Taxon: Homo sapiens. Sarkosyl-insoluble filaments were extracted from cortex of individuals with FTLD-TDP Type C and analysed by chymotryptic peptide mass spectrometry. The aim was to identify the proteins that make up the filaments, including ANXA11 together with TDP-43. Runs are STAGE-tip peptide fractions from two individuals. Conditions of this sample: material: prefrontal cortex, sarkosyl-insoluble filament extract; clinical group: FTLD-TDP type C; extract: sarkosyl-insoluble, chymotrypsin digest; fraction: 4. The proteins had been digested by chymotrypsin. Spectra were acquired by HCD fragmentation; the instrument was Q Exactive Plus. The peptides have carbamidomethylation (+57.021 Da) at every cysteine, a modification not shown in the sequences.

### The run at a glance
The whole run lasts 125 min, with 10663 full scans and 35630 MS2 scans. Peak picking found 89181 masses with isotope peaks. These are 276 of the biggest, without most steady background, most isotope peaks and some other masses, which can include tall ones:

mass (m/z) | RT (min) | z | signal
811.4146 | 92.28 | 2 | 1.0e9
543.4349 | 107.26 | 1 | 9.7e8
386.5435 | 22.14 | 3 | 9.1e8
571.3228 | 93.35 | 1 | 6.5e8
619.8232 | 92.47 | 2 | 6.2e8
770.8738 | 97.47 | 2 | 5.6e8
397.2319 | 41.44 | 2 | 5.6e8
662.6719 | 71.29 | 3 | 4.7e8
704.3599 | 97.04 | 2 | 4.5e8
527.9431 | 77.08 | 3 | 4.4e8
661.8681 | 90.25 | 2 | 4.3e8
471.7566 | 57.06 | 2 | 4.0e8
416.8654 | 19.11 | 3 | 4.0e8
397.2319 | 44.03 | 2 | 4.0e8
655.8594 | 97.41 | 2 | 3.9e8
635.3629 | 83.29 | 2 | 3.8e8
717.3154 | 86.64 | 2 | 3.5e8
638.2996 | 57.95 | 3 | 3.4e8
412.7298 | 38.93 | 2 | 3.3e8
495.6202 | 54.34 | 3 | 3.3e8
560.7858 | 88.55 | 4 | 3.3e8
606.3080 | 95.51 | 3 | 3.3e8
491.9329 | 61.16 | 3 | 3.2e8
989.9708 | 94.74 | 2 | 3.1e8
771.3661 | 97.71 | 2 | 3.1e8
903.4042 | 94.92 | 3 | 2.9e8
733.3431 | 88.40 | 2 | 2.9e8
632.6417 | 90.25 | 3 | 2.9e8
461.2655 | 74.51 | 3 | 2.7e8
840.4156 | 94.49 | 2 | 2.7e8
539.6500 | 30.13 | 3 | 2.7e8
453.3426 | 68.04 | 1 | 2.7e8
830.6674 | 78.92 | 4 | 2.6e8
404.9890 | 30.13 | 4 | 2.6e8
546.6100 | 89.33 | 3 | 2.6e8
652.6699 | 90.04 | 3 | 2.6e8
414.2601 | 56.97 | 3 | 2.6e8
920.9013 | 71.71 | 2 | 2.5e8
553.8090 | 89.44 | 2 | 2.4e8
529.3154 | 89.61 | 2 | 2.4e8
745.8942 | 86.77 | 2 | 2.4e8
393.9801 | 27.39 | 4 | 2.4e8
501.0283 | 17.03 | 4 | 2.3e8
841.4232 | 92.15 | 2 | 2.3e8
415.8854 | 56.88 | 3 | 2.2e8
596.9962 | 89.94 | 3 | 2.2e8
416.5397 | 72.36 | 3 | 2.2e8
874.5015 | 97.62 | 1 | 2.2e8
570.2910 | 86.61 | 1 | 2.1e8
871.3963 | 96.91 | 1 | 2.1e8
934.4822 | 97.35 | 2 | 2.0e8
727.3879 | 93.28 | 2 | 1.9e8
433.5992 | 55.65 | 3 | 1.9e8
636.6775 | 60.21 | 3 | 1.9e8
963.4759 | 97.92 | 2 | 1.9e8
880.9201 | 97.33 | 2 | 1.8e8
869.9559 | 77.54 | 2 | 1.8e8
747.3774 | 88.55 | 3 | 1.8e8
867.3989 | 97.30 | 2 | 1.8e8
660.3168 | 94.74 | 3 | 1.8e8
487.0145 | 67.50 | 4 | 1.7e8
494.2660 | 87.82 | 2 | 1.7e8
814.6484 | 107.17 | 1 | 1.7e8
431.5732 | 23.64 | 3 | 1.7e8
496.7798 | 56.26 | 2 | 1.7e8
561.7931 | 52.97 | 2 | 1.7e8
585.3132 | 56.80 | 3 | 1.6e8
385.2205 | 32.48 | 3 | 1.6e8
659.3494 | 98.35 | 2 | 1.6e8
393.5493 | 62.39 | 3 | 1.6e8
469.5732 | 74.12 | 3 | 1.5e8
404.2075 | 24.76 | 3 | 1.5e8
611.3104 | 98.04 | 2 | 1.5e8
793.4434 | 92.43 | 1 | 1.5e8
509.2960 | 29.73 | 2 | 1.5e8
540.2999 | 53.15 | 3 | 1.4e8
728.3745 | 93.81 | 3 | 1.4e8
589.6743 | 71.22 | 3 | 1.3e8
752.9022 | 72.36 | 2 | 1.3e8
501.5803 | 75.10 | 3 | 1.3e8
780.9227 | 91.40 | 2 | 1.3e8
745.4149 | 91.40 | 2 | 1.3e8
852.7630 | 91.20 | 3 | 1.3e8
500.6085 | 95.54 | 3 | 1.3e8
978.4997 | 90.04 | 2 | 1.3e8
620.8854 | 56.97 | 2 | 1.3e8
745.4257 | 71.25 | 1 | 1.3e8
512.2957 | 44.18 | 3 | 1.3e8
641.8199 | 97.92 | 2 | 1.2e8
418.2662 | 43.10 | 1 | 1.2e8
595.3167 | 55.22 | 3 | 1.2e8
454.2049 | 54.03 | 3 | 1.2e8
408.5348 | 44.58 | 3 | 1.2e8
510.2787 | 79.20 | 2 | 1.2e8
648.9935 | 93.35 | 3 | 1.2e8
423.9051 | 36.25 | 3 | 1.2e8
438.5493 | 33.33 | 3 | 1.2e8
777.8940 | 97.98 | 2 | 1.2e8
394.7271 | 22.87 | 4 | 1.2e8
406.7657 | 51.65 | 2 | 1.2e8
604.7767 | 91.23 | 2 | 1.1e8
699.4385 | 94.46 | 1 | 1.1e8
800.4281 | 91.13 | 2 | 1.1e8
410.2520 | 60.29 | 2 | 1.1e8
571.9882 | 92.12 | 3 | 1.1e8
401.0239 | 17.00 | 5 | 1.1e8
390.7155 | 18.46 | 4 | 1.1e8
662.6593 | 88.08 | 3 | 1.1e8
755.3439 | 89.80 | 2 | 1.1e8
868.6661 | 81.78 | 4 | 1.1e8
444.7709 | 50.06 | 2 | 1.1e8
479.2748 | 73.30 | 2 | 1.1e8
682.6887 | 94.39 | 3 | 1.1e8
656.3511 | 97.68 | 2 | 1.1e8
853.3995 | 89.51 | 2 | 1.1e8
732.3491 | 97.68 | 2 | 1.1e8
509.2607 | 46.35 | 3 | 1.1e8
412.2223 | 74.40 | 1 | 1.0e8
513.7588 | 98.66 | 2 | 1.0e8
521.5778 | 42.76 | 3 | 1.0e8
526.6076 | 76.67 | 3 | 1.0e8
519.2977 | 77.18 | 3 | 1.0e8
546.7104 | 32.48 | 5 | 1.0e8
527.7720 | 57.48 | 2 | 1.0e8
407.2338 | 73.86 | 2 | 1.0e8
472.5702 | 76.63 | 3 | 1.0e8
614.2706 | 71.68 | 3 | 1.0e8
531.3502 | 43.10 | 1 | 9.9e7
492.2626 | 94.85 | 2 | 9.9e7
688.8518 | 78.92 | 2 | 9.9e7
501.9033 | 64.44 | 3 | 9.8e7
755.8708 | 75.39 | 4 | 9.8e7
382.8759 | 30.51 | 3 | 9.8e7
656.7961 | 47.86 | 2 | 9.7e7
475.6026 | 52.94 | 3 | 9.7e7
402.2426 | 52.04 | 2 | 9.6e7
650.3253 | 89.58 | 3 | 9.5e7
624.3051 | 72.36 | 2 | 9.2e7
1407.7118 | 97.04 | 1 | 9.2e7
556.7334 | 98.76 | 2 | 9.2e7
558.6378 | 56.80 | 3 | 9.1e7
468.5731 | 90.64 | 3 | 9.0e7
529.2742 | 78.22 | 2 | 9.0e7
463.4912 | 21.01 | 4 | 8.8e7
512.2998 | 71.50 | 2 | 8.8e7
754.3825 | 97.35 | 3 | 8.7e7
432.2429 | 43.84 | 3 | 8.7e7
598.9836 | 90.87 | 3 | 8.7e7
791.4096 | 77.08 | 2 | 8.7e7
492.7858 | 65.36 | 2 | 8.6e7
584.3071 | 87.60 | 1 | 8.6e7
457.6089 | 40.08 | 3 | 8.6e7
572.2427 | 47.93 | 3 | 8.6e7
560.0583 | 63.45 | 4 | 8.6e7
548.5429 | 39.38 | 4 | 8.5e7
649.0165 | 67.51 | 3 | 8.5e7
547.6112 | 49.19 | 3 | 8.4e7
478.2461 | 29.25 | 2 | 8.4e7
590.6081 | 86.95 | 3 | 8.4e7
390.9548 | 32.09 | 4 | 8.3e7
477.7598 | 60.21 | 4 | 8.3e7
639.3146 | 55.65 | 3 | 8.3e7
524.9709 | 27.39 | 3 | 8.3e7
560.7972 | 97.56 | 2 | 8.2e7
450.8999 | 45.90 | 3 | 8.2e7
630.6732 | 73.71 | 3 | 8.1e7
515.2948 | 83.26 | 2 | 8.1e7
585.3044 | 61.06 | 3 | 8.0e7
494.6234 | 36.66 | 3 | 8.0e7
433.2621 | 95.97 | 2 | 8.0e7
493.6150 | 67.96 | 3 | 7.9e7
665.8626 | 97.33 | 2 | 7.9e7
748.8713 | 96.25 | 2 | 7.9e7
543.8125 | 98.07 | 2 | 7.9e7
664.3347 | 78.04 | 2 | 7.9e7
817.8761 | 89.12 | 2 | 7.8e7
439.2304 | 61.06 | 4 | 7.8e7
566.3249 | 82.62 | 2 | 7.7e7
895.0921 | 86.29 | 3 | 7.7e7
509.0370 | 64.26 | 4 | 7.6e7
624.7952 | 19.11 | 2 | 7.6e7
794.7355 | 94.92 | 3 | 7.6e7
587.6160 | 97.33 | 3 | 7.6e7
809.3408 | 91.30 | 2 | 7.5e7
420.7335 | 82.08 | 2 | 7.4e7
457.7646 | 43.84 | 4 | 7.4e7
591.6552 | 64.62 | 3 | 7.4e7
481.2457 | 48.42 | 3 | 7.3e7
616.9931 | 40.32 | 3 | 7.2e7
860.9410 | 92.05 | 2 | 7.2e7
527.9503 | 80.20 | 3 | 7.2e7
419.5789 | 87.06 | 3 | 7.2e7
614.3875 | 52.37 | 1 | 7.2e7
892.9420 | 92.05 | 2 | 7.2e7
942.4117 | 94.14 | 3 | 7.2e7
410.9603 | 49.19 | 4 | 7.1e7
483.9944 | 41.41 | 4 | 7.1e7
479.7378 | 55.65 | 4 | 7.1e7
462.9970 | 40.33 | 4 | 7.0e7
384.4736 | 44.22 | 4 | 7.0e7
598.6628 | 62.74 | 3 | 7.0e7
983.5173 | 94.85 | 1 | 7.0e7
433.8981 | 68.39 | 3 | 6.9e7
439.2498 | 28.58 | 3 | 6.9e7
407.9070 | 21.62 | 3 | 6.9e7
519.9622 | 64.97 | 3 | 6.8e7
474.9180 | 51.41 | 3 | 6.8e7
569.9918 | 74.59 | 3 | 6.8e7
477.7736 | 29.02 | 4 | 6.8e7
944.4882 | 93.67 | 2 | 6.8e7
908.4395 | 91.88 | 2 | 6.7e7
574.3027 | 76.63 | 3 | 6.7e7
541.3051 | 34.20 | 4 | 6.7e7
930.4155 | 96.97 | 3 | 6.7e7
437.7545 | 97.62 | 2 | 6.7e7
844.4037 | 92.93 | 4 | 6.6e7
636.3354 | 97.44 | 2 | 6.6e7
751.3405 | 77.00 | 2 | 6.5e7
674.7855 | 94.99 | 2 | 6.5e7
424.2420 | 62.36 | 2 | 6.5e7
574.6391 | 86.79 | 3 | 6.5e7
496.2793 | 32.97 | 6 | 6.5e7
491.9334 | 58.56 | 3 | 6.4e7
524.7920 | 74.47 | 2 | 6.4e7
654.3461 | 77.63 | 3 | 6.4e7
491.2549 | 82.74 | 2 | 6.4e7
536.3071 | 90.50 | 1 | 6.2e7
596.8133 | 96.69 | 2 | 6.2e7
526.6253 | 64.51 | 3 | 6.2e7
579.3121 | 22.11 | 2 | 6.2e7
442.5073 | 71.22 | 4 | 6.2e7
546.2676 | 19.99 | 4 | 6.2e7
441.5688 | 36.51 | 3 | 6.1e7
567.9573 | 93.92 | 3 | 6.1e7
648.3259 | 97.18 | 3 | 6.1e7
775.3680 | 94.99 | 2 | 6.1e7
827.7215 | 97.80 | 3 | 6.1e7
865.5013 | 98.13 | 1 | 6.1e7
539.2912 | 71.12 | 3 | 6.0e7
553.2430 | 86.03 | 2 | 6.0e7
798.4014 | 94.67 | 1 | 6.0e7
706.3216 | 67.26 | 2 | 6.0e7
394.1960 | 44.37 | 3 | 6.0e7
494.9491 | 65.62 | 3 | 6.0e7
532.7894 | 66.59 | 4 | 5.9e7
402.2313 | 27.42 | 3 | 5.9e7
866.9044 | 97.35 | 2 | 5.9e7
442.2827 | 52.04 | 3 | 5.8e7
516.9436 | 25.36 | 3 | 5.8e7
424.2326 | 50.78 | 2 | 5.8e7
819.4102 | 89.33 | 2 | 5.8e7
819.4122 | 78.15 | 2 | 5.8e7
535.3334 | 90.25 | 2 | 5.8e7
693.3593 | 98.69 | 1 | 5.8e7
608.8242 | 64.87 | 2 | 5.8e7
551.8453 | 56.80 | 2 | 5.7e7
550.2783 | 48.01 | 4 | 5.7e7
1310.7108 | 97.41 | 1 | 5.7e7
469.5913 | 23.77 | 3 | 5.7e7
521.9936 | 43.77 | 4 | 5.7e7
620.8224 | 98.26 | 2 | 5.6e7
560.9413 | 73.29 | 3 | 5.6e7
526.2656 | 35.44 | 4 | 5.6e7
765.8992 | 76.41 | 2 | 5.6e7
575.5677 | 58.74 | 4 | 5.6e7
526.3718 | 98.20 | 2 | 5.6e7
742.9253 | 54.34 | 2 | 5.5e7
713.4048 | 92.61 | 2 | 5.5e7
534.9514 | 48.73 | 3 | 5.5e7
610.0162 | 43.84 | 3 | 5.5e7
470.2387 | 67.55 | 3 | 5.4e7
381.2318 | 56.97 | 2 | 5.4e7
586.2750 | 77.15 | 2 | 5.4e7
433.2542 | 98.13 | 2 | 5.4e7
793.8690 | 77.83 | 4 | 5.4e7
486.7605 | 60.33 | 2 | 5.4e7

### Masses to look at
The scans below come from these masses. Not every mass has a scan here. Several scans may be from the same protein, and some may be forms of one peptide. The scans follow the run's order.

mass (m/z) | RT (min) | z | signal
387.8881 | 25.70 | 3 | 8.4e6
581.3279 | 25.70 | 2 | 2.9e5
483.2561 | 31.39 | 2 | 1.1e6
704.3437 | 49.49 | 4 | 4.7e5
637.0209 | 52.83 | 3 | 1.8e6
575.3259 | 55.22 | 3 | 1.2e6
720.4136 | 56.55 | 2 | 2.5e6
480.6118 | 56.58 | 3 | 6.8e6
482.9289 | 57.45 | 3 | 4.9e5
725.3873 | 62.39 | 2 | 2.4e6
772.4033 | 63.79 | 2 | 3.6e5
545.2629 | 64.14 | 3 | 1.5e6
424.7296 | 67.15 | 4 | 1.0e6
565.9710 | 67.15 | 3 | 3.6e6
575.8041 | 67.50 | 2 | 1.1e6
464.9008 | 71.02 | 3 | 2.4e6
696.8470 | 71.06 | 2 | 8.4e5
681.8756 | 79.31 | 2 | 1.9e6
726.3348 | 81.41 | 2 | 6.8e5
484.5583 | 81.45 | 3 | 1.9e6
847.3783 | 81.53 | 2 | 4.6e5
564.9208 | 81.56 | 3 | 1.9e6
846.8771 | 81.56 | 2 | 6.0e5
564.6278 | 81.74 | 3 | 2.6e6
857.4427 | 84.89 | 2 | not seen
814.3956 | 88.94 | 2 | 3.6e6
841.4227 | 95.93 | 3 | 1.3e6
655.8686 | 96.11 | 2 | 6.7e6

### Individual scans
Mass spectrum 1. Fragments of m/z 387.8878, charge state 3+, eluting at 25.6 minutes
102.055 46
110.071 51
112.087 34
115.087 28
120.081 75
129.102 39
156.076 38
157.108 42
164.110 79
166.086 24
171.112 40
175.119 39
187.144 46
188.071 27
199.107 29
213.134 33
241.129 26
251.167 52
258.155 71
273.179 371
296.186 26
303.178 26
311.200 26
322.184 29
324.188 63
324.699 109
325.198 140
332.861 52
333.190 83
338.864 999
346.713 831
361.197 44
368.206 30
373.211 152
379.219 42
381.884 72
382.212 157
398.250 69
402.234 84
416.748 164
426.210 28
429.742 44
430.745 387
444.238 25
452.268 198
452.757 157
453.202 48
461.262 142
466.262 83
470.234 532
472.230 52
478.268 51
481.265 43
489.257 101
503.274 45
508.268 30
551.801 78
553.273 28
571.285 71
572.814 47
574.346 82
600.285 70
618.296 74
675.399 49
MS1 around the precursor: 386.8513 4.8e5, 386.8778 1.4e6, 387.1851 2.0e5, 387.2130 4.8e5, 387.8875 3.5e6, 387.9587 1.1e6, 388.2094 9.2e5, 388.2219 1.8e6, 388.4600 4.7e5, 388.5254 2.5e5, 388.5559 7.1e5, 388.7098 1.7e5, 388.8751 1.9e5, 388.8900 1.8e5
Peaks accounted for: R-NH3 immonium (112.087); F immonium (120.081); y1+ (166.086); b2-NH3+ (241.129); b2+ (258.155); y4++ (296.186); y2+ (322.184); y5++ (346.713); p-H2O+++ (381.884); p-NH3+++ (382.212); y7-NH3++ (444.238); y7++ (452.757); b4-NH3+ (453.202); y3-NH3+ (461.262); b4+ (470.234); y8++ (503.274); b5-H2O+ (553.273); b5+ (571.285); y4-NH3+ (574.346); y5-NH3+ (675.399)
Suggested sequence: RTPDTIRRF
How sure: confident
From: Clathrin heavy chain 1 (CLTC, Q00610)

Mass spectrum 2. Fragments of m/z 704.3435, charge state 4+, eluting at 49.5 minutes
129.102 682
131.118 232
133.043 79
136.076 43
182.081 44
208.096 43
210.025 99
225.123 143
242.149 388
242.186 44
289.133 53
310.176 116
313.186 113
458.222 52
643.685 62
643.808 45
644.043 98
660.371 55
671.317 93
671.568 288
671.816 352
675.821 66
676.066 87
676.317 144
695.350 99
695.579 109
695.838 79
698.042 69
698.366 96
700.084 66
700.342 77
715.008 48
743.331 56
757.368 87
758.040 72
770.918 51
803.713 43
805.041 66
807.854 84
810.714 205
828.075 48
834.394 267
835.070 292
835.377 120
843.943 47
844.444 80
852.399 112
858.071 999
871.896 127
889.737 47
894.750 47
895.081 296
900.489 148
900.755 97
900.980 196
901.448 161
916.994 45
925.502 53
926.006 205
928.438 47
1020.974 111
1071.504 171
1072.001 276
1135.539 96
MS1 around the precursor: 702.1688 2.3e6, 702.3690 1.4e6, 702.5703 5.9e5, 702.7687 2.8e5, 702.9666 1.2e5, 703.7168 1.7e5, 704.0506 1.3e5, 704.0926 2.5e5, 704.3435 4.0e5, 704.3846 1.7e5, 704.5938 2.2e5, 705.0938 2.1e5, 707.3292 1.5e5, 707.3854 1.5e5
Peaks accounted for: C(cam) immonium (133.043); Y immonium (136.076); y1+ (182.081); b2-NH3+ (225.123); b2+ (242.149); b3+ (313.186); y21++++ (643.808); y22++++ (675.821); y22++++ isotope (676.066); y22++++ 2nd isotope (676.317); y11++ (743.331); y18+++ (757.368); y12++ (807.854); y19+++ (810.714); y20+++ (834.394); y21+++ (858.071); y13++ (871.896); y22+++ (900.755); y14++ (928.438); y16++ (1020.974); y17++ (1071.504); y17++ isotope (1072.001); y18++ (1135.539)
Suggested sequence: IQAACKTGQIKEVERICRESNCY with an M+1 precursor
How sure: confident
From: Clathrin heavy chain 1 (CLTC, Q00610)

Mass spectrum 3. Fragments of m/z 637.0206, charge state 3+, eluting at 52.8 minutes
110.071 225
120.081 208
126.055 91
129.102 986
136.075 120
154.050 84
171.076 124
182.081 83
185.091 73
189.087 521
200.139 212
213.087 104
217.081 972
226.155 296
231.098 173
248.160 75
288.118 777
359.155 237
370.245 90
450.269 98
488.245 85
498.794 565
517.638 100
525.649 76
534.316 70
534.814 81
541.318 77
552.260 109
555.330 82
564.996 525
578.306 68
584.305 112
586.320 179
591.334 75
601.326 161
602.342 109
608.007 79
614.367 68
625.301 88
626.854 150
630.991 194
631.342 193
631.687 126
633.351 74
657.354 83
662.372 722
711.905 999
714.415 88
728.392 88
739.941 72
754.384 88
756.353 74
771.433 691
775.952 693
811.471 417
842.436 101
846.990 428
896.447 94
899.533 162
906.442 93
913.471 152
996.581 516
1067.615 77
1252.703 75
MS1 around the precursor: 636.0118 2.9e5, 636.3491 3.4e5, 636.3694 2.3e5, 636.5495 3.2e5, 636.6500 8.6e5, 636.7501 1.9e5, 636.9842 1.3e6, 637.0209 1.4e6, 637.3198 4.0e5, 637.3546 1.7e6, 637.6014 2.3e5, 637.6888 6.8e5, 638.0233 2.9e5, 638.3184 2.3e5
Peaks accounted for: a2+ (189.087); internal AK (200.139); y2-H2O+ (213.087); b2+ (217.081); internal PK (226.155); y2+ (231.098); b3+ (288.118); b4+ (359.155); internal AAKV (370.245); y8++ (450.269); y4+ (488.245); y9++ (498.794); y10++ (534.316); y10++ isotope (534.814); y16+++ (541.318); y17+++ (564.996); y5-NH3+ (584.305); b6+ (586.320); y11++ (591.334); y5+ (601.326); y18+++ (608.007); y12++ (626.854); p-NH3+++ (631.342); b7+ (657.354); y13++ (662.372); y14++ (711.905); y6+ (714.415); b8+ (728.392); y7+ (771.433); y15++ (775.952); y16++ (811.471); b9+ (842.436); y17++ (846.990); b10-NH3+ (896.447); y8+ (899.533); b10+ (913.471); y9+ (996.581); y10+ (1067.615); y12+ (1252.703)
Suggested sequence: SEAAKVAANAPKGILRTPD
How sure: confident
From: Clathrin heavy chain 1 (CLTC, Q00610)

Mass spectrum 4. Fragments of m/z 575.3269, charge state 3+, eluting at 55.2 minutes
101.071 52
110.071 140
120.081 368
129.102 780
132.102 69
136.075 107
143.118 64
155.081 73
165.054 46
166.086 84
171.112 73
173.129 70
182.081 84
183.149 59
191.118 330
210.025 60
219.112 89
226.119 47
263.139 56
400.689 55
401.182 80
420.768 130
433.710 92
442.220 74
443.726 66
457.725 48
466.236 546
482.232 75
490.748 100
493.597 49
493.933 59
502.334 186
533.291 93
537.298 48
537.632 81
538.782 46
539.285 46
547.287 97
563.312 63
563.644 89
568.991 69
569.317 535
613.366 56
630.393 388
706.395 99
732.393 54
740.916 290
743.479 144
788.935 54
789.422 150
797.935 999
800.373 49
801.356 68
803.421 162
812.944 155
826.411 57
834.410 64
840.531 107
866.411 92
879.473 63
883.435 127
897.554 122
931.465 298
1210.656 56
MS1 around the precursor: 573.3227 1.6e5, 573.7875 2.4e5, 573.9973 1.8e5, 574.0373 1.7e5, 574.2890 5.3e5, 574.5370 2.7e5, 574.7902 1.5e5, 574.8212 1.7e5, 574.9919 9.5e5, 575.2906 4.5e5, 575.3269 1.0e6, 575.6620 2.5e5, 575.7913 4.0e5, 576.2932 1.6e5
Peaks accounted for: Q immonium (101.071); y1+ (132.102); internal GP (155.081); b2-NH3+ (226.119); y7++ (420.768); b8-NH3++ (433.710); b8++ (442.220); b9-NH3++ (482.232); b9++ (490.748); y4+ (502.334); b10-NH3++ (538.782); b10-NH3++ isotope (539.285); b10++ (547.287); p-H2O+++ (568.991); p-NH3+++ (569.317); y5-NH3+ (613.366); y5+ (630.393); y13-NH3++ (732.393); y13++ (740.916); y6+ (743.479); y14-H2O++ (788.935); y14-NH3++ (789.422); y14++ (797.935); b7+ (826.411); y7+ (840.531); b8-NH3+ (866.411); b8+ (883.435); y8+ (897.554)
Suggested sequence: KNNRPSEGPLQTRLL with an M+1 precursor
How sure: confident
From: Clathrin heavy chain 1 (CLTC, Q00610)

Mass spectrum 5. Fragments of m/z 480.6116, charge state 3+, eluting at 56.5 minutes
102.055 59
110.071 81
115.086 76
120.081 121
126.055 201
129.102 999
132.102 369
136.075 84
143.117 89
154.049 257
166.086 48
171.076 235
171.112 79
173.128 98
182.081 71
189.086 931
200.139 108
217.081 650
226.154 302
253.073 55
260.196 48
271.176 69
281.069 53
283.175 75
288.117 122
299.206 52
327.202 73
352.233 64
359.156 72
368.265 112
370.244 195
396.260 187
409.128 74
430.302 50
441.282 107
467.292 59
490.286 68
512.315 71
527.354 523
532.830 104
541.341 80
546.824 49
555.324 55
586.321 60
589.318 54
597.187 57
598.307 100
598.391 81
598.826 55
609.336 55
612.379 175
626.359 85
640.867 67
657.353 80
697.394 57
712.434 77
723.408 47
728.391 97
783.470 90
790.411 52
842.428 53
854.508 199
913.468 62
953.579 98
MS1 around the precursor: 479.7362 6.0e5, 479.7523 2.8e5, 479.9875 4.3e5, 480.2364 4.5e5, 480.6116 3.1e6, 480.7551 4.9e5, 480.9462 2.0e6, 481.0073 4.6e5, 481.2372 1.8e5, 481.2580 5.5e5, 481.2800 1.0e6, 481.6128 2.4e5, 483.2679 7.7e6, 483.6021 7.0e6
Against scan 3, this peptide measures about 469.23 Da lighter. The peaks in common include that scan's b2+, b3+, b4+, b6+, b7+, b8+, b9+ and b10+. Moved by the same mass: that scan's y5+ to 132.102 (y1+ here), y8+ to 430.302 (y4+ here), y9+ to 527.354 (y5+ here), y10+ to 598.391 (y6+ here), y12+ to 783.470 (y8+ here).
Peaks accounted for: E immonium (102.055); y1+ (132.102); internal VA-CO (143.117); internal VA (171.112); a2+ (189.086); internal AK (200.139); b2+ (217.081); internal PK (226.154); internal AAK (271.176); internal PKG (283.175); b3+ (288.117); internal AKV (299.206); b4+ (359.156); internal AAKV (370.244); internal PKGI (396.260); y4+ (430.302); y5+ (527.354); y11-NH3++ (532.830); y11++ (541.341); b6+ (586.321); b13-H2O++ (589.318); y6+ (598.391); y13++ (612.379); b7+ (657.353); y7+ (712.434); b8+ (728.391); y8+ (783.470); b9+ (842.428); y9+ (854.508); b10+ (913.468); y10+ (953.579)
Suggested sequence: SEAAKVAANAPKGIL
How sure: confident
From: Clathrin heavy chain 1 (CLTC, Q00610)

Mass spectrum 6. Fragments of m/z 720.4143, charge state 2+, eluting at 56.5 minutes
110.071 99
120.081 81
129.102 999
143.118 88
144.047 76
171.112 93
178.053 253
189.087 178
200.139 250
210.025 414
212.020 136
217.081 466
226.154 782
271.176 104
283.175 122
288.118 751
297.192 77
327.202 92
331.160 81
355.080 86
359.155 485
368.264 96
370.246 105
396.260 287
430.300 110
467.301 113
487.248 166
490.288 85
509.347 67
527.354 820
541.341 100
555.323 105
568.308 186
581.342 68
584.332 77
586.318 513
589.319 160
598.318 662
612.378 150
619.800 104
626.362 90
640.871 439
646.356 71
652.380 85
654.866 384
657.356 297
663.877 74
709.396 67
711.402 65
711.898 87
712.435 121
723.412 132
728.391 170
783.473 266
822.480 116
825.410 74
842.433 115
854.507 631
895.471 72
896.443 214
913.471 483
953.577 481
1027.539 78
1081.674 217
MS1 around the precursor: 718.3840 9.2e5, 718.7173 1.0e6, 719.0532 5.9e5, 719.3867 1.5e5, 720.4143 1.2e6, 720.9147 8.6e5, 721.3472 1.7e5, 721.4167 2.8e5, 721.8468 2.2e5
Same neutral mass as scan 5, at another charge and at about the same time. The peaks in common include scan 5's y4+, y5+, y7+, y8+, y9+, y10+, y11++ and y13++.
Peaks accounted for: internal VA-CO (143.118); internal VA (171.112); a2+ (189.087); internal AK (200.139); b2+ (217.081); internal PK (226.154); internal AAK (271.176); internal PKG (283.175); b3+ (288.118); internal APK (297.192); a4+ (331.160); b4+ (359.155); internal AAKV (370.246); internal PKGI (396.260); y4+ (430.300); b5+ (487.248); y5+ (527.354); y11++ (541.341); b6-H2O+ (568.308); b6+ (586.318); b13-H2O++ (589.319); b13++ (598.318); y13++ (612.378); b14-NH3++ (646.356); b14++ (654.866); b7+ (657.356); p-H2O++ (711.402); p-NH3++ (711.898); y7+ (712.435); b8+ (728.391); y8+ (783.473); b9-NH3+ (825.410); b9+ (842.433); y9+ (854.507); b10-NH3+ (896.443); b10+ (913.471); y10+ (953.577); y11+ (1081.674)
Suggested sequence: SEAAKVAANAPKGIL
How sure: confident
From: Clathrin heavy chain 1 (CLTC, Q00610)

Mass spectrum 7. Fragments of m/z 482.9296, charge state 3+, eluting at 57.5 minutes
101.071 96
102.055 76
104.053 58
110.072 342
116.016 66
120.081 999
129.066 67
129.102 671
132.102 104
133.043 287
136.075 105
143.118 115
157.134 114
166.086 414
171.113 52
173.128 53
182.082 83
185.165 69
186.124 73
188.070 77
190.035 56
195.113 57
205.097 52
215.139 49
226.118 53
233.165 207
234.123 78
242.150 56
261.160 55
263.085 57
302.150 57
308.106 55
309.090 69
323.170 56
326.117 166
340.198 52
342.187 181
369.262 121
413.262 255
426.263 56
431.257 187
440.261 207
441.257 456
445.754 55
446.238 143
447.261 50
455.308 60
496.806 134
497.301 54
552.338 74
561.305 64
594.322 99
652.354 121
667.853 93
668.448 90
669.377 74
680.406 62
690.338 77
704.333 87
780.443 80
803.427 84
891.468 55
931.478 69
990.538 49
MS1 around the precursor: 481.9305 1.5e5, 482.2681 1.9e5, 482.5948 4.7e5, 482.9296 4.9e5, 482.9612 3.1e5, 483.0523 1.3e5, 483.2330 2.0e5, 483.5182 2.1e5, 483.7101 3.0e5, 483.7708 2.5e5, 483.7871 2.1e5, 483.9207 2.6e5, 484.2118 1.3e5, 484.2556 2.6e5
Peaks accounted for: Q immonium (101.071); F immonium (120.081); C(cam) immonium (133.043); y1+ (166.086); y2-H2O+ (308.106); y2+ (326.117); internal PNK (340.198); b3+ (342.187); a4+ (413.262); b8-H2O++ (431.257); b8++ (440.261); b4+ (441.257); b9++ (496.806); b6+ (652.354); internal PNKVIQ (680.406); b7+ (780.443)
Suggested sequence: RANVPNKVIQCF with an M+1 precursor
How sure: confident
From: Clathrin heavy chain 1 (CLTC, Q00610)

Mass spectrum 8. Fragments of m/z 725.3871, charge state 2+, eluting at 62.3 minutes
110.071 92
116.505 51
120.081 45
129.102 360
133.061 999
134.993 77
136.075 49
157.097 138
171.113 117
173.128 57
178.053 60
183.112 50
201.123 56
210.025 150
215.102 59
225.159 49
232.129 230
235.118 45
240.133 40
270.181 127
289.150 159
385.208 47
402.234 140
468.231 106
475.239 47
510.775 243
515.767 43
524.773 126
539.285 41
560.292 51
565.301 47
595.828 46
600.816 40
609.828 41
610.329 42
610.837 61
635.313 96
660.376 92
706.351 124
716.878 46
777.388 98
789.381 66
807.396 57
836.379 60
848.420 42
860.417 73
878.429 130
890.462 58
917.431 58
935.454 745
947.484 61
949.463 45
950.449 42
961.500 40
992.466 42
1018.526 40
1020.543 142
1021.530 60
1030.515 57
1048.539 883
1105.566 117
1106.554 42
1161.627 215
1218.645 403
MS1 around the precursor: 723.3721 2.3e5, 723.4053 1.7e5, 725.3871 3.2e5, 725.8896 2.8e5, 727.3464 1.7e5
Peaks accounted for: H immonium (110.071); internal GV-CO (129.102); y1+ (133.061); internal GV (157.097); internal GI (171.113); a2+ (173.128); b2-H2O+ (183.112); b2+ (201.123); y2-NH3+ (215.102); y2+ (232.129); internal PH (235.118); internal IGV (270.181); y3+ (289.150); y4-NH3+ (385.208); y4+ (402.234); b10++ (468.231); b11-H2O++ (515.767); b11++ (524.773); b13-H2O++ (600.816); b13++ (609.828); b13++ isotope (610.329); b6+ (635.313); b7+ (706.351); p-NH3++ (716.878); b8-H2O+ (789.381); b8+ (807.396); b9-H2O+ (860.417); b9+ (878.429); b10+ (935.454); a11+ (1020.543); b11+ (1048.539); b12+ (1161.627); b13+ (1218.645)
Suggested sequence: VTAPHEATAGIIGVN
How sure: confident
From: Clathrin heavy chain 1 (CLTC, Q00610)

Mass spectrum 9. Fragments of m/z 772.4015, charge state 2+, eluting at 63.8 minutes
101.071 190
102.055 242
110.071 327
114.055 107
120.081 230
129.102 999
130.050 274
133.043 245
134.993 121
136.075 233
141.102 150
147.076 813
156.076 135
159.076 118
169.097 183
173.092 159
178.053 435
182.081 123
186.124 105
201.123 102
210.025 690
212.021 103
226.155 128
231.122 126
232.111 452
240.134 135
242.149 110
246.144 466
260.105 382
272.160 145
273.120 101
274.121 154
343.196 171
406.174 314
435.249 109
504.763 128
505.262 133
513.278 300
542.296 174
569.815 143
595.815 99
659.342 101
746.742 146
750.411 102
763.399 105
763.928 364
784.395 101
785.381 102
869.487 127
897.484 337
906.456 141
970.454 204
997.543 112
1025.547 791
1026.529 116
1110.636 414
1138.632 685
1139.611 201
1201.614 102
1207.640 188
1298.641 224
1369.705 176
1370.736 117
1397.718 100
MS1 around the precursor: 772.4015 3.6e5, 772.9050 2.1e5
Peaks accounted for: Q immonium (101.071); y1-NH3+ (130.050); C(cam) immonium (133.043); y1+ (147.076); b2+ (159.076); y2+ (246.144); b3+ (273.120); y3+ (406.174); b9-NH3++ (504.763); b9-NH3++ isotope (505.262); b9++ (513.278); b5+ (542.296); b10++ (569.815); p-H2O++ (763.399); b7+ (784.395); a8+ (869.487); b8+ (897.484); b9+ (1025.547); a10+ (1110.636); b10+ (1138.632); b11+ (1298.641); b12+ (1397.718)
Suggested sequence: SANIRQNLQICVQ
How sure: fairly confident
Other candidates: SANIRQNLQLCVQ (doubtful)
I/L variants: identical fragment masses.
From: Clathrin heavy chain 1 (CLTC, Q00610) (or a close relative)

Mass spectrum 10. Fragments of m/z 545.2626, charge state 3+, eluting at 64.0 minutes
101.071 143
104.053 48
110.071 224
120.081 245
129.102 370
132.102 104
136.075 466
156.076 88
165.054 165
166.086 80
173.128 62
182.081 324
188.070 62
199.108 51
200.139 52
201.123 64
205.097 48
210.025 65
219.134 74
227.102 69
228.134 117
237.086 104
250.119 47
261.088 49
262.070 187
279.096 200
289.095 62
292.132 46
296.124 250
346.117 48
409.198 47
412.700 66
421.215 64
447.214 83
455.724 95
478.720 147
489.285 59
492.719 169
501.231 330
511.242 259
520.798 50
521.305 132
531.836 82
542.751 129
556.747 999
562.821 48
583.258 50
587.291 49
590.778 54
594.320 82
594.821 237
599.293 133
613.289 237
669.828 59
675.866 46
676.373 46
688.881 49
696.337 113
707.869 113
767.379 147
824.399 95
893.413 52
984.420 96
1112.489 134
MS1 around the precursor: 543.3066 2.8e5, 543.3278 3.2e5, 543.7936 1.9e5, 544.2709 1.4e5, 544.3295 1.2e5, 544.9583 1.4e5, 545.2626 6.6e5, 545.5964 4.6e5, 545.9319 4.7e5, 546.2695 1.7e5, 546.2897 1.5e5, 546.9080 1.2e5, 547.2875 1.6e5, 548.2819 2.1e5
Peaks accounted for: Q immonium (101.071); H immonium (110.071); Y immonium (136.075); internal SL-CO (173.128); y1+ (182.081); internal IN-CO (200.139); internal SL (201.123); b3++ (205.097); internal IN (228.134); y2-NH3+ (279.096); internal CQ (289.095); b5++ (292.132); y2+ (296.124); internal GCQ (346.117); b3+ (409.198); b8++ (412.700); b9++ (492.719); b10++ (556.747); b5+ (583.258); b11++ (613.289); b12++ (669.828); b6+ (696.337); b7+ (767.379); b8+ (824.399); b9+ (984.420); b10+ (1112.489)
Suggested sequence: DRHSSLAGCQIINY
How sure: confident
From: Clathrin heavy chain 1 (CLTC, Q00610)

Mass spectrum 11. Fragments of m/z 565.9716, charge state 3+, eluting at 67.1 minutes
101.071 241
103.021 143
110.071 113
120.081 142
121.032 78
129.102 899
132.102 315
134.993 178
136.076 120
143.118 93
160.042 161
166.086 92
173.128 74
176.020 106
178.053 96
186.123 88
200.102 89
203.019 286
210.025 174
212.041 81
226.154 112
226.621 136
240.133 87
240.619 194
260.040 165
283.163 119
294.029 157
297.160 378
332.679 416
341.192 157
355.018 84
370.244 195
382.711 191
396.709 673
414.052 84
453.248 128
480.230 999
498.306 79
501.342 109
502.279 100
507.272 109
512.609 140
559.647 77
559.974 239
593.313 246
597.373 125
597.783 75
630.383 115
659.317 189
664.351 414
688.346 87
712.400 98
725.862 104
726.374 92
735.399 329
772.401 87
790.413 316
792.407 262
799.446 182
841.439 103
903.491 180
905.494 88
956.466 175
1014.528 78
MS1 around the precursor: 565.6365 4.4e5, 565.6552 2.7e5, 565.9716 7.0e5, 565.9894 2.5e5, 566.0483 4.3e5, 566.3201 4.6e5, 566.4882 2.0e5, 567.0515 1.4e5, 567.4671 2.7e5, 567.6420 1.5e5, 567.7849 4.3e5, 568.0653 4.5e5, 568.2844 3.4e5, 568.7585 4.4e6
Peaks accounted for: Q immonium (101.071); H immonium (110.071); y1+ (132.102); internal AQ (200.102); b4++ (240.619); b5++ (297.160); b6++ (332.679); internal KAGL (370.244); b7++ (396.709); b8++ (453.248); b4+ (480.230); y5+ (501.342); y9-H2O++ (507.272); b5+ (593.313); b10++ (597.783); y6+ (630.383); b6+ (664.351); b12-H2O++ (688.346); b13++ (725.862); y7-H2O+ (772.401); y7+ (790.413); b7+ (792.407); y8+ (903.491); b8+ (905.494); y9-NH3+ (1014.528)
Suggested sequence: DRAHIAQLCEKAGLL with an M+1 precursor
How sure: confident
From: Clathrin heavy chain 1 (CLTC, Q00610) (or a close relative)

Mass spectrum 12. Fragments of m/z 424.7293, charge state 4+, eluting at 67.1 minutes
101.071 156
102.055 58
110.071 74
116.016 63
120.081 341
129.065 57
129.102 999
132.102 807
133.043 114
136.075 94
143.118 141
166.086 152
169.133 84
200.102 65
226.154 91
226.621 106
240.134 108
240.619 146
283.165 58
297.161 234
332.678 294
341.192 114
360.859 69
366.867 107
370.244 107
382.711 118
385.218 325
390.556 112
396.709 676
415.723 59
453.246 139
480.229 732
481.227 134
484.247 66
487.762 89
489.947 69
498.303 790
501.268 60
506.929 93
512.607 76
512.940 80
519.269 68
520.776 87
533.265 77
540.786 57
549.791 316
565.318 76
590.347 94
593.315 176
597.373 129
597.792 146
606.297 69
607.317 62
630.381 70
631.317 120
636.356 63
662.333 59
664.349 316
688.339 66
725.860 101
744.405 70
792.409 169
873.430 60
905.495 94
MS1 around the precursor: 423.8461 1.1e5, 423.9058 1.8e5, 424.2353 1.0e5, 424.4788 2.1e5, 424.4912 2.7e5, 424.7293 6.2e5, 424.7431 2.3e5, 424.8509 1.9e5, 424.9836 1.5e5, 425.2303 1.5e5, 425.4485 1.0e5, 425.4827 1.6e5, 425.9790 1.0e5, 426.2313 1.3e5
Peaks accounted for: Q immonium (101.071); E immonium (102.055); H immonium (110.071); internal AG (129.065); y1+ (132.102); C(cam) immonium (133.043); internal AQ (200.102); b4++ (240.619); b5++ (297.161); b6++ (332.678); internal KAGL (370.244); b7++ (396.709); b8++ (453.246); b4+ (480.229); b13+++ (484.247); b9++ (533.265); a5+ (565.318); b5+ (593.315); b10++ (597.792); y6+ (630.381); a6+ (636.356); b6+ (664.349); b12-H2O++ (688.339); b13++ (725.860); b7+ (792.409); b8+ (905.495)
Suggested sequence: DRAHIAQLCEKAGLL with an M+1 precursor
How sure: confident
From: Clathrin heavy chain 1 (CLTC, Q00610) (or a close relative)

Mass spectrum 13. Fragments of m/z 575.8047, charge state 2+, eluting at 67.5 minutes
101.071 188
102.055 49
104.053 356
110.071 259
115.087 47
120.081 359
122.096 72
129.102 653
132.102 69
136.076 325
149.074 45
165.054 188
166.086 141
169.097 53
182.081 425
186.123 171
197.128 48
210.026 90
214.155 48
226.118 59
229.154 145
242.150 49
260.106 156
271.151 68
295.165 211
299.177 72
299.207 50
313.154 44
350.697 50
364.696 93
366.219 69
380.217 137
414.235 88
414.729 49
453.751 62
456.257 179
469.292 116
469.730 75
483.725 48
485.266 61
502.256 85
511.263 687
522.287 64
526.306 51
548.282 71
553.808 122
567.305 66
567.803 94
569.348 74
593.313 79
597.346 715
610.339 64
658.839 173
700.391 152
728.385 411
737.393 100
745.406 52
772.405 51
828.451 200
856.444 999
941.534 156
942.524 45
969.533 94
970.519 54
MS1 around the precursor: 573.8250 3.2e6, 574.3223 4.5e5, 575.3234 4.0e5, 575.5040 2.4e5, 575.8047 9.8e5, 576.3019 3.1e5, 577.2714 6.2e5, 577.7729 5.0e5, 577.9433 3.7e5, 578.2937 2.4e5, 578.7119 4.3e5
Peaks accounted for: Q immonium (101.071); M immonium (104.053); Y immonium (136.076); y1+ (182.081); internal GAM (260.106); b2+ (271.151); y2+ (295.165); b6++ (299.177); b7++ (364.696); b4+ (469.292); b9++ (485.266); b5+ (526.306); a6+ (569.348); b6+ (597.346); a7+ (700.391); b7+ (728.385); a8+ (828.451); b8+ (856.444); a9+ (941.534); b9+ (969.533)
Suggested sequence: NRVVGAMQLY
How sure: confident
From: Clathrin heavy chain 1 (CLTC, Q00610) (or a close relative)

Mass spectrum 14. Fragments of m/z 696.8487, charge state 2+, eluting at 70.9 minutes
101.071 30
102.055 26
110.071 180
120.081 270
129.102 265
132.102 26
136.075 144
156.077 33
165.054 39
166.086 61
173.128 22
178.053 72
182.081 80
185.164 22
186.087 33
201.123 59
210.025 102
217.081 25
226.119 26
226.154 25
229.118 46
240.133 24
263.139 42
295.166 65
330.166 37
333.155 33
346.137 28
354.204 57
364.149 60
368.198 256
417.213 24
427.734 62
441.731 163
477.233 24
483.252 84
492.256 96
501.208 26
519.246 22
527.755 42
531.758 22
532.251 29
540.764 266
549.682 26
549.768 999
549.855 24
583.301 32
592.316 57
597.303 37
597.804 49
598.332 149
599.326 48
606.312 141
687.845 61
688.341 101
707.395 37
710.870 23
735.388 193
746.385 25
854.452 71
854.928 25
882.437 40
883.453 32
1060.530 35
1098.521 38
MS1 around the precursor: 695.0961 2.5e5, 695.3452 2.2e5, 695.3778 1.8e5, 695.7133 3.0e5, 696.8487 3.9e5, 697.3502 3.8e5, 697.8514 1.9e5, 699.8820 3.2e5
Peaks accounted for: a1+ (101.071); E immonium (102.055); H immonium (110.071); F immonium (120.081); Y immonium (136.075); y1+ (182.081); internal DL-CO (201.123); internal TD (217.081); internal DL (229.118); y2+ (295.166); internal TDL (330.166); internal FTD-H2O (346.137); internal FTD (364.149); b6++ (368.198); b7++ (441.731); internal FTDL (477.233); b8-H2O++ (483.252); b8++ (492.256); internal HFTD (501.208); y8++ (519.246); b9-H2O++ (540.764); b9++ (549.768); b10-H2O++ (597.303); b10-NH3++ (597.804); b5+ (598.332); b10++ (606.312); p-H2O++ (687.845); p-NH3++ (688.341); a6+ (707.395); b6+ (735.388); b9+ (1098.521)
Suggested sequence: QRALEHFTDLY
How sure: confident
From: Clathrin heavy chain 1 (CLTC, Q00610)

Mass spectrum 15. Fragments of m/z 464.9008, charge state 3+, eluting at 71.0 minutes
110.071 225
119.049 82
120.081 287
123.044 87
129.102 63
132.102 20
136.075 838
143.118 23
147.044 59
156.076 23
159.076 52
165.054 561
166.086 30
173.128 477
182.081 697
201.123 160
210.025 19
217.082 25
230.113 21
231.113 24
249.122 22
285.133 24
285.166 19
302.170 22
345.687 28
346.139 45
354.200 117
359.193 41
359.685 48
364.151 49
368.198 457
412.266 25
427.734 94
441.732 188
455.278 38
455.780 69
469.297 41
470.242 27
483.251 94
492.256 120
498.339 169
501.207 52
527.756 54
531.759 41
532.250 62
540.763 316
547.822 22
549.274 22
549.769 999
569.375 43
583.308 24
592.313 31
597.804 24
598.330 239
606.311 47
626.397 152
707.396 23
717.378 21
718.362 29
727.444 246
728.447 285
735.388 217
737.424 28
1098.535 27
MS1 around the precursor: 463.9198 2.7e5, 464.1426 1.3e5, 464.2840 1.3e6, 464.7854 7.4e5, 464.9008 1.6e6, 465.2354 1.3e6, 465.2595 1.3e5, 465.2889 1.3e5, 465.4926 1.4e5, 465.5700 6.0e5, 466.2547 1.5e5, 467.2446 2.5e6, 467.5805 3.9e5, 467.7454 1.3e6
The same neutral mass as scan 14, in a different charge state and at about the same time. Shared peaks include that scan's b6+, b6++, b7++, b8++, b9+, b9++, b10++ and y1+.
Peaks accounted for: H immonium (110.071); F immonium (120.081); Y immonium (136.075); y1+ (182.081); internal TD (217.082); internal FT-H2O (231.113); internal FT (249.122); internal HF (285.133); b2+ (285.166); internal FTD-H2O (346.139); b6-H2O++ (359.193); b6-NH3++ (359.685); internal FTD (364.151); b6++ (368.198); b7++ (441.732); b8-H2O++ (483.251); b8++ (492.256); internal HFTD (501.207); b9-H2O++ (540.763); b9++ (549.769); b10-NH3++ (597.804); b5+ (598.330); b10++ (606.311); a6+ (707.396); b6-H2O+ (717.378); b6-NH3+ (718.362); b6+ (735.388); b9+ (1098.535)
Suggested sequence: QRALEHFTDLY
How sure: confident
From: Clathrin heavy chain 1 (CLTC, Q00610)

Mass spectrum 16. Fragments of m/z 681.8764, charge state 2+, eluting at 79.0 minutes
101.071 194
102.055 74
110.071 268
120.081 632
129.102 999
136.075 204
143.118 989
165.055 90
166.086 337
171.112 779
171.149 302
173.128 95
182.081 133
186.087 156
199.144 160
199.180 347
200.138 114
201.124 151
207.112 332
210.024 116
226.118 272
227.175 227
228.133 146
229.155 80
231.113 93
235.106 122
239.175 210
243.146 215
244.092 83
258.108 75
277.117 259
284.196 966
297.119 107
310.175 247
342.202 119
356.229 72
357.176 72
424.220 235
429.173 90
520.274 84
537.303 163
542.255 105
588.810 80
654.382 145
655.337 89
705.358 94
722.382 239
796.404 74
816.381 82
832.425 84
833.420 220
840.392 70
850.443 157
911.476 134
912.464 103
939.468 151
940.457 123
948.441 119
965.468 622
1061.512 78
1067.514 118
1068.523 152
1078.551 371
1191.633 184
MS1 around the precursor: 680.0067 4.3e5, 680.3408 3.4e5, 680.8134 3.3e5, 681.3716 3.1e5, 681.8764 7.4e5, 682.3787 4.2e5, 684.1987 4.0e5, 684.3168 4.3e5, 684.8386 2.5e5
Peaks accounted for: Q immonium (101.071); Y immonium (136.075); a2+ (143.118); b2+ (171.112); y1+ (182.081); internal QG (186.087); internal IL-CO (199.180); internal LN-CO (200.138); internal IL (227.175); internal LN (228.133); internal NK (243.146); internal DQ (244.092); b3+ (284.196); y2+ (310.175); internal LLD (342.202); internal LNK (356.229); internal LDQ (357.176); y3+ (424.220); internal DQGQ (429.173); y4-NH3+ (520.274); y4+ (537.303); y6-NH3+ (705.358); y6+ (722.382); y7-NH3+ (833.420); y7+ (850.443); y8-NH3+ (948.441); y8+ (965.468); y9+ (1078.551); y10+ (1191.633)
Suggested sequence: GILLDQGQLNKY with an M+1 precursor
How sure: confident
From: Clathrin heavy chain 1 (CLTC, Q00610)

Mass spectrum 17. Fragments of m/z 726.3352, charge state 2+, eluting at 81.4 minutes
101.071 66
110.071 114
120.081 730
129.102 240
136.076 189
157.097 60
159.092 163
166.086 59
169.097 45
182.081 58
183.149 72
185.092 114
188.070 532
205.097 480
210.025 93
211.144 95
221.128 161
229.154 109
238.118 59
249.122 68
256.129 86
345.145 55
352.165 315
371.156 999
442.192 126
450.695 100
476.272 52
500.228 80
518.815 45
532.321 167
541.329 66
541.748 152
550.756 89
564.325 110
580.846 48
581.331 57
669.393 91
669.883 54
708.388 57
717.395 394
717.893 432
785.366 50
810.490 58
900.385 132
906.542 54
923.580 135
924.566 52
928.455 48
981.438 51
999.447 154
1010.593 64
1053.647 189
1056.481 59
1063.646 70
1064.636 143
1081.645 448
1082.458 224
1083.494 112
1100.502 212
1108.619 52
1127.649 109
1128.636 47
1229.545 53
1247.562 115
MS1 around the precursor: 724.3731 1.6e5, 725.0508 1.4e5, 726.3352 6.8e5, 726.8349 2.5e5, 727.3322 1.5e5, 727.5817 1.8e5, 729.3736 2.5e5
Peaks accounted for: H immonium (110.071); F immonium (120.081); W immonium (159.092); y1+ (205.097); y2+ (352.165); b8++ (450.695); b9++ (500.228); b10-H2O++ (541.748); b10++ (550.756); b7+ (785.366); b8+ (900.385); b9-H2O+ (981.438); b9+ (999.447); b10+ (1100.502); b11-H2O+ (1229.545); b11+ (1247.562)
Suggested sequence: KAHTMTDDVTFW
How sure: fairly confident
From: Clathrin heavy chain 1 (CLTC, Q00610)

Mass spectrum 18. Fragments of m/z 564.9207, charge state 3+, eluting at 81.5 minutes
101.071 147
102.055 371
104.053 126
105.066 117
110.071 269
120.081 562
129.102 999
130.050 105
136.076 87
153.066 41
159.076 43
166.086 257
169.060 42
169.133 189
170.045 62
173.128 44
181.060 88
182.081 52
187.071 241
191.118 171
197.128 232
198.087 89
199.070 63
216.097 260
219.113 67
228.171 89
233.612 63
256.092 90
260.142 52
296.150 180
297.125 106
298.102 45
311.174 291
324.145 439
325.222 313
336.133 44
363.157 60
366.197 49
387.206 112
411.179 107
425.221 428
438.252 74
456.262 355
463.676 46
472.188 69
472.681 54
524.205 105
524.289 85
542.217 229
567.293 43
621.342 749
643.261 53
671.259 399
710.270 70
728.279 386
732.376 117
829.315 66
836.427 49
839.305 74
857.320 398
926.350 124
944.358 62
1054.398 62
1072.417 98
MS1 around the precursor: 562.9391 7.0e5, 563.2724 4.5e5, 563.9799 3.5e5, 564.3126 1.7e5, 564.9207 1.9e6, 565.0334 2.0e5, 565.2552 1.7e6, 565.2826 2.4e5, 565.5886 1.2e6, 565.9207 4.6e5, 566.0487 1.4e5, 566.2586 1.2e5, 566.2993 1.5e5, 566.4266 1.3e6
Peaks accounted for: Q immonium (101.071); E immonium (102.055); M immonium (104.053); H immonium (110.071); F immonium (120.081); internal EG-CO (159.076); y1+ (166.086); internal EG-H2O (169.060); internal PV-CO (169.133); internal EG (187.071); internal PV (197.128); internal SQ-H2O (198.087); internal SQ (216.097); internal VK (228.171); internal KM (260.142); a2+ (296.150); y2+ (297.125); y5++ (311.174); b2+ (324.145); internal PVK (325.222); b5++ (336.133); b3+ (411.179); y3+ (425.221); internal PVKM (456.262); b8-H2O++ (463.676); b8++ (472.681); b4-H2O+ (524.205); y4+ (524.289); b4+ (542.217); y5+ (621.342); a5+ (643.261); b5+ (671.259); b6-H2O+ (710.270); b6+ (728.279); y6-NH3+ (732.376); y7+ (836.427); b7-H2O+ (839.305); b7+ (857.320); b8-H2O+ (926.350); b8+ (944.358); b9-H2O+ (1054.398); b9+ (1072.417)
Suggested sequence: HWSMEGESQPVKMF
How sure: confident
From: Clathrin heavy chain 1 (CLTC, Q00610)

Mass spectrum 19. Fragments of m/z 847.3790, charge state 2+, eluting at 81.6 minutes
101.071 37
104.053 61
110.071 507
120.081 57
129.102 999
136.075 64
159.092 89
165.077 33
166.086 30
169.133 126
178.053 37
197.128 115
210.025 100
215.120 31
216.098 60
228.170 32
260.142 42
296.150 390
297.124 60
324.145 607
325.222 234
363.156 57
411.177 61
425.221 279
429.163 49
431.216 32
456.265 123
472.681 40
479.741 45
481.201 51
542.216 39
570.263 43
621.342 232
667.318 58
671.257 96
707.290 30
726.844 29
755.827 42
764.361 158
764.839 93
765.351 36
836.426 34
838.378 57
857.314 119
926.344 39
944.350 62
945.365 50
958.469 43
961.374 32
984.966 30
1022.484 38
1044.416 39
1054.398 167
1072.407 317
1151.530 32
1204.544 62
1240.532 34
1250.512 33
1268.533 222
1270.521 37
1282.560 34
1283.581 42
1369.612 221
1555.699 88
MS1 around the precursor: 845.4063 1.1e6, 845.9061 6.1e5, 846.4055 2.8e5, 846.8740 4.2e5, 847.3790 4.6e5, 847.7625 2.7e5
Peaks accounted for: Q immonium (101.071); M immonium (104.053); H immonium (110.071); F immonium (120.081); W immonium (159.092); y1+ (166.086); internal PV-CO (169.133); internal PV (197.128); internal SQ (216.098); internal VK (228.170); internal KM (260.142); a2+ (296.150); y2+ (297.124); b2+ (324.145); internal PVK (325.222); b3+ (411.177); y3+ (425.221); b7++ (429.163); internal PVKM (456.265); b8++ (472.681); b4+ (542.216); y5+ (621.342); b5+ (671.257); b13-NH3++ (755.827); y7+ (836.426); p-NH3++ (838.378); b7+ (857.314); b8-H2O+ (926.344); b8+ (944.350); y9+ (1022.484); a9+ (1044.416); b9-H2O+ (1054.398); b9+ (1072.407); y10+ (1151.530); a11+ (1240.532); b11-H2O+ (1250.512); b11+ (1268.533); y11+ (1282.560); y12+ (1369.612); y13+ (1555.699)
Suggested sequence: HWSMEGESQPVKMF with an M+1 precursor
How sure: confident
From: Clathrin heavy chain 1 (CLTC, Q00610)

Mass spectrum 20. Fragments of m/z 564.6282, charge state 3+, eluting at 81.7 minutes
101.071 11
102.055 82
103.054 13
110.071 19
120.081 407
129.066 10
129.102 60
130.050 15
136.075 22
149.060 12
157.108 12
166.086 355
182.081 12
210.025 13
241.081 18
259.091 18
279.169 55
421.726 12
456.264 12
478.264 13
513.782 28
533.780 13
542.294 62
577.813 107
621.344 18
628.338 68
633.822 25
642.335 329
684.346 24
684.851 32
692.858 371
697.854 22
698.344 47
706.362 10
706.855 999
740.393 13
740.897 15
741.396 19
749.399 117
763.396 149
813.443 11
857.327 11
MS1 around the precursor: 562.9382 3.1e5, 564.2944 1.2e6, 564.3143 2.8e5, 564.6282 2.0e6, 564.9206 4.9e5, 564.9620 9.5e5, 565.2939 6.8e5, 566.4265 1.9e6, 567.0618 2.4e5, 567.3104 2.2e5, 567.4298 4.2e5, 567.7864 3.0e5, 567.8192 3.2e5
Peaks accounted for: internal AG-CO (101.071); E immonium (102.055); F immonium (120.081); internal AG (129.066); y1+ (166.086); internal EE-H2O (241.081); internal EE (259.091); y2+ (279.169); b7++ (421.726); b8++ (478.264); b9++ (513.782); b10-NH3++ (533.780); b10++ (542.294); b11++ (577.813); b12-NH3++ (633.822); b12++ (642.335); b13-H2O++ (697.854); b13-NH3++ (698.344); b13++ (706.855); b14++ (763.396)
Suggested sequence: RMAVRNNLAGAEELF with an M+1 precursor
How sure: confident
From: Clathrin heavy chain 1 (CLTC, Q00610)

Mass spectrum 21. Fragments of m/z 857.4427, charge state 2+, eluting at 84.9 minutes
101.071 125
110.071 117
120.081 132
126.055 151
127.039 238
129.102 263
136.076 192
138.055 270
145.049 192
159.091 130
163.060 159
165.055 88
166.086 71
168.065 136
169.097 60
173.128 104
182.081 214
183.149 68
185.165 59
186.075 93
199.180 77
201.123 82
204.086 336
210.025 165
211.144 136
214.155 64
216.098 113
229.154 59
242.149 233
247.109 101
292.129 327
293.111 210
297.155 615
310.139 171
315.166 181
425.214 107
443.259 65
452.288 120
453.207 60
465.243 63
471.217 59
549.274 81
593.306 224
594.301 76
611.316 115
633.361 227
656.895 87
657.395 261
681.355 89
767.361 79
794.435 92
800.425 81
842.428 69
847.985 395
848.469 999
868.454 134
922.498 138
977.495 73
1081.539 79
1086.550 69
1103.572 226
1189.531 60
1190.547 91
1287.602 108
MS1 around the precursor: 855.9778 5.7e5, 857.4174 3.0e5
Peaks accounted for: a1+ (101.071); Y immonium (136.076); y1+ (182.081); b2+ (216.098); y2-H2O+ (292.129); y2-NH3+ (293.111); b3-H2O+ (297.155); y2+ (310.139); b3+ (315.166); internal PLLQ (452.288); b5-H2O+ (465.243); internal PGQTS (471.217); b6-H2O+ (593.306); b6+ (611.316); y5+ (633.361); y10-NH3+ (1086.550); y10+ (1103.572)
Suggested sequence: QSVPAQPGQTSPLLQY
How sure: fairly confident
From: Clathrin heavy chain 1 (CLTC, Q00610)

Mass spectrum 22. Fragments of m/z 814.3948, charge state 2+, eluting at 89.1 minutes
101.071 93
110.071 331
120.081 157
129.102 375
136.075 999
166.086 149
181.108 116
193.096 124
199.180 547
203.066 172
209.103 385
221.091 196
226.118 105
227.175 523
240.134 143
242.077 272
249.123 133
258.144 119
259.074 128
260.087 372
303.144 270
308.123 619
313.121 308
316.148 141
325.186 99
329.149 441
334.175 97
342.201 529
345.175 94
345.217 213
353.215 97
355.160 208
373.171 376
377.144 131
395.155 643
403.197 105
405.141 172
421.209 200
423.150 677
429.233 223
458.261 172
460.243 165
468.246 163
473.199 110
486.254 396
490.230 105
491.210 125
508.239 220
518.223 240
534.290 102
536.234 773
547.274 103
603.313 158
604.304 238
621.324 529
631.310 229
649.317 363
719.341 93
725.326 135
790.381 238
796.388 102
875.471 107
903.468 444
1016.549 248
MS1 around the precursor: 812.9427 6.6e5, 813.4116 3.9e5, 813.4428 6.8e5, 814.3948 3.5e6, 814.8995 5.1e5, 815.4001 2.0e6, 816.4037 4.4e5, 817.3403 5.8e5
Peaks accounted for: Q immonium (101.071); H immonium (110.071); F immonium (120.081); y1+ (166.086); a2+ (181.108); b2+ (209.103); y2-CH4SO+ (249.123); y2+ (313.121); b7+ (719.341); y6+ (725.326); b8+ (790.381); a9+ (875.471); b9+ (903.468); b10+ (1016.549)
Suggested sequence: HAPQVADAILGNQM(ox)F
How sure: confident
From: Clathrin heavy chain 1 (CLTC, Q00610)

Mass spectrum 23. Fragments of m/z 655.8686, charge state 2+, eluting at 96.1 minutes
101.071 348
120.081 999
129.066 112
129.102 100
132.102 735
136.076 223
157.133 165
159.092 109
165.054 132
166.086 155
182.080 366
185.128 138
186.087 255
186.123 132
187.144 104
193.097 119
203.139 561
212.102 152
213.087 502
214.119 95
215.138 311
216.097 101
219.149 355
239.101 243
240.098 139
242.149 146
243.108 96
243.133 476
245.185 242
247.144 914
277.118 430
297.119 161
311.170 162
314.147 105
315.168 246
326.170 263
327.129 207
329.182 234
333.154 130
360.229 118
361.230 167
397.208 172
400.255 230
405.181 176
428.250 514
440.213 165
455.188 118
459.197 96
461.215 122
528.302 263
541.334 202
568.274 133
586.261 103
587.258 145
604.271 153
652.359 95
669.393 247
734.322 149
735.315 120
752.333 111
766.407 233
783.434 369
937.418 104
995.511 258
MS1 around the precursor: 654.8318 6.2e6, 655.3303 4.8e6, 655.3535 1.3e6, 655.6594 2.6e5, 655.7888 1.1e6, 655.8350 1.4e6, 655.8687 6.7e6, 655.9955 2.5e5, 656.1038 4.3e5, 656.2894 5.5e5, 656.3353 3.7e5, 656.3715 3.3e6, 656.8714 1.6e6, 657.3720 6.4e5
Peaks accounted for: Q immonium (101.071); y1+ (132.102); y2-H2O+ (185.128); a2+ (187.144); y2+ (203.139); b2+ (215.138); b3-H2O+ (311.170); internal TNV (315.168); internal PDL (326.170); internal NPD (327.129); b3+ (329.182); internal PDLA (397.208); a4+ (400.255); b4+ (428.250); internal NPDL (440.213); internal QNPD (455.188); y5+ (528.302); b5+ (541.334); b6-NH3+ (652.359); b6+ (669.393); b7-NH3+ (766.407); b7+ (783.434); b9+ (995.511)
Suggested sequence: ITNVLQNPDLAL
How sure: confident
From: Clathrin heavy chain 1 (CLTC, Q00610)

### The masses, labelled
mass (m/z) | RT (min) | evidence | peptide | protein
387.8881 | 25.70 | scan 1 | RTPDTIRRF | CLTC
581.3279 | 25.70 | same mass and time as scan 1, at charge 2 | RTPDTIRRF | CLTC
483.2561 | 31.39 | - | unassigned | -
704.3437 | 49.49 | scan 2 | IQAACKTGQIKEVERICRESNCY with an M+1 precursor | CLTC
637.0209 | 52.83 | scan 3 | SEAAKVAANAPKGILRTPD | CLTC
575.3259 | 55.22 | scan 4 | KNNRPSEGPLQTRLL with an M+1 precursor | CLTC
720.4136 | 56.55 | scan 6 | SEAAKVAANAPKGIL | CLTC
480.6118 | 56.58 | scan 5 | SEAAKVAANAPKGIL | CLTC
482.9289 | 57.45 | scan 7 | RANVPNKVIQCF with an M+1 precursor | CLTC
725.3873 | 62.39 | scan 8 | VTAPHEATAGIIGVN | CLTC
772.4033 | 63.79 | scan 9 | SANIRQNLQICVQ | CLTC (or a close relative)
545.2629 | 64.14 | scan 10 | DRHSSLAGCQIINY | CLTC
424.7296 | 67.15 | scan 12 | DRAHIAQLCEKAGLL with an M+1 precursor | CLTC (or a close relative)
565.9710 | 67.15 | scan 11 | DRAHIAQLCEKAGLL with an M+1 precursor | CLTC (or a close relative)
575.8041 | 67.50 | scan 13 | NRVVGAMQLY | CLTC (or a close relative)
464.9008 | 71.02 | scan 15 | QRALEHFTDLY | CLTC
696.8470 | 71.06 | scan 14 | QRALEHFTDLY | CLTC
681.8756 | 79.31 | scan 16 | GILLDQGQLNKY with an M+1 precursor | CLTC
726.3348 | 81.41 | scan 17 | KAHTMTDDVTFW | CLTC
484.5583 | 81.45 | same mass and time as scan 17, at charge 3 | KAHTMTDDVTFW | CLTC
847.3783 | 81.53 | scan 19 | HWSMEGESQPVKMF with an M+1 precursor | CLTC
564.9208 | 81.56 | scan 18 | HWSMEGESQPVKMF | CLTC
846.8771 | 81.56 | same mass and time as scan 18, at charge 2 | HWSMEGESQPVKMF | CLTC
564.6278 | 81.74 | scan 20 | RMAVRNNLAGAEELF with an M+1 precursor | CLTC
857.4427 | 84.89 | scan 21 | QSVPAQPGQTSPLLQY | CLTC
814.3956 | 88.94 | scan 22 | HAPQVADAILGNQM(ox)F | CLTC
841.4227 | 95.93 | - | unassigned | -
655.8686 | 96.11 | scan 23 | ITNVLQNPDLAL | CLTC

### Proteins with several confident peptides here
- Scans 1, 2, 3, 4, 5, 6, 7, 8, 9, 10, 11, 12, 13, 14, 15, 16, 17, 18, 19, 20, 21, 22 and 23: 19 peptides of Clathrin heavy chain 1 (CLTC, Q00610). These scans cover residues 100-111, 129-156, 175-184, 305-319, 338-364, 378-417, 419-430, 481-492, 571-585, 591-605, 609-634, 672-684 and 732-754 of its 1675 residues. 3 of the peptides could also come from a close relative.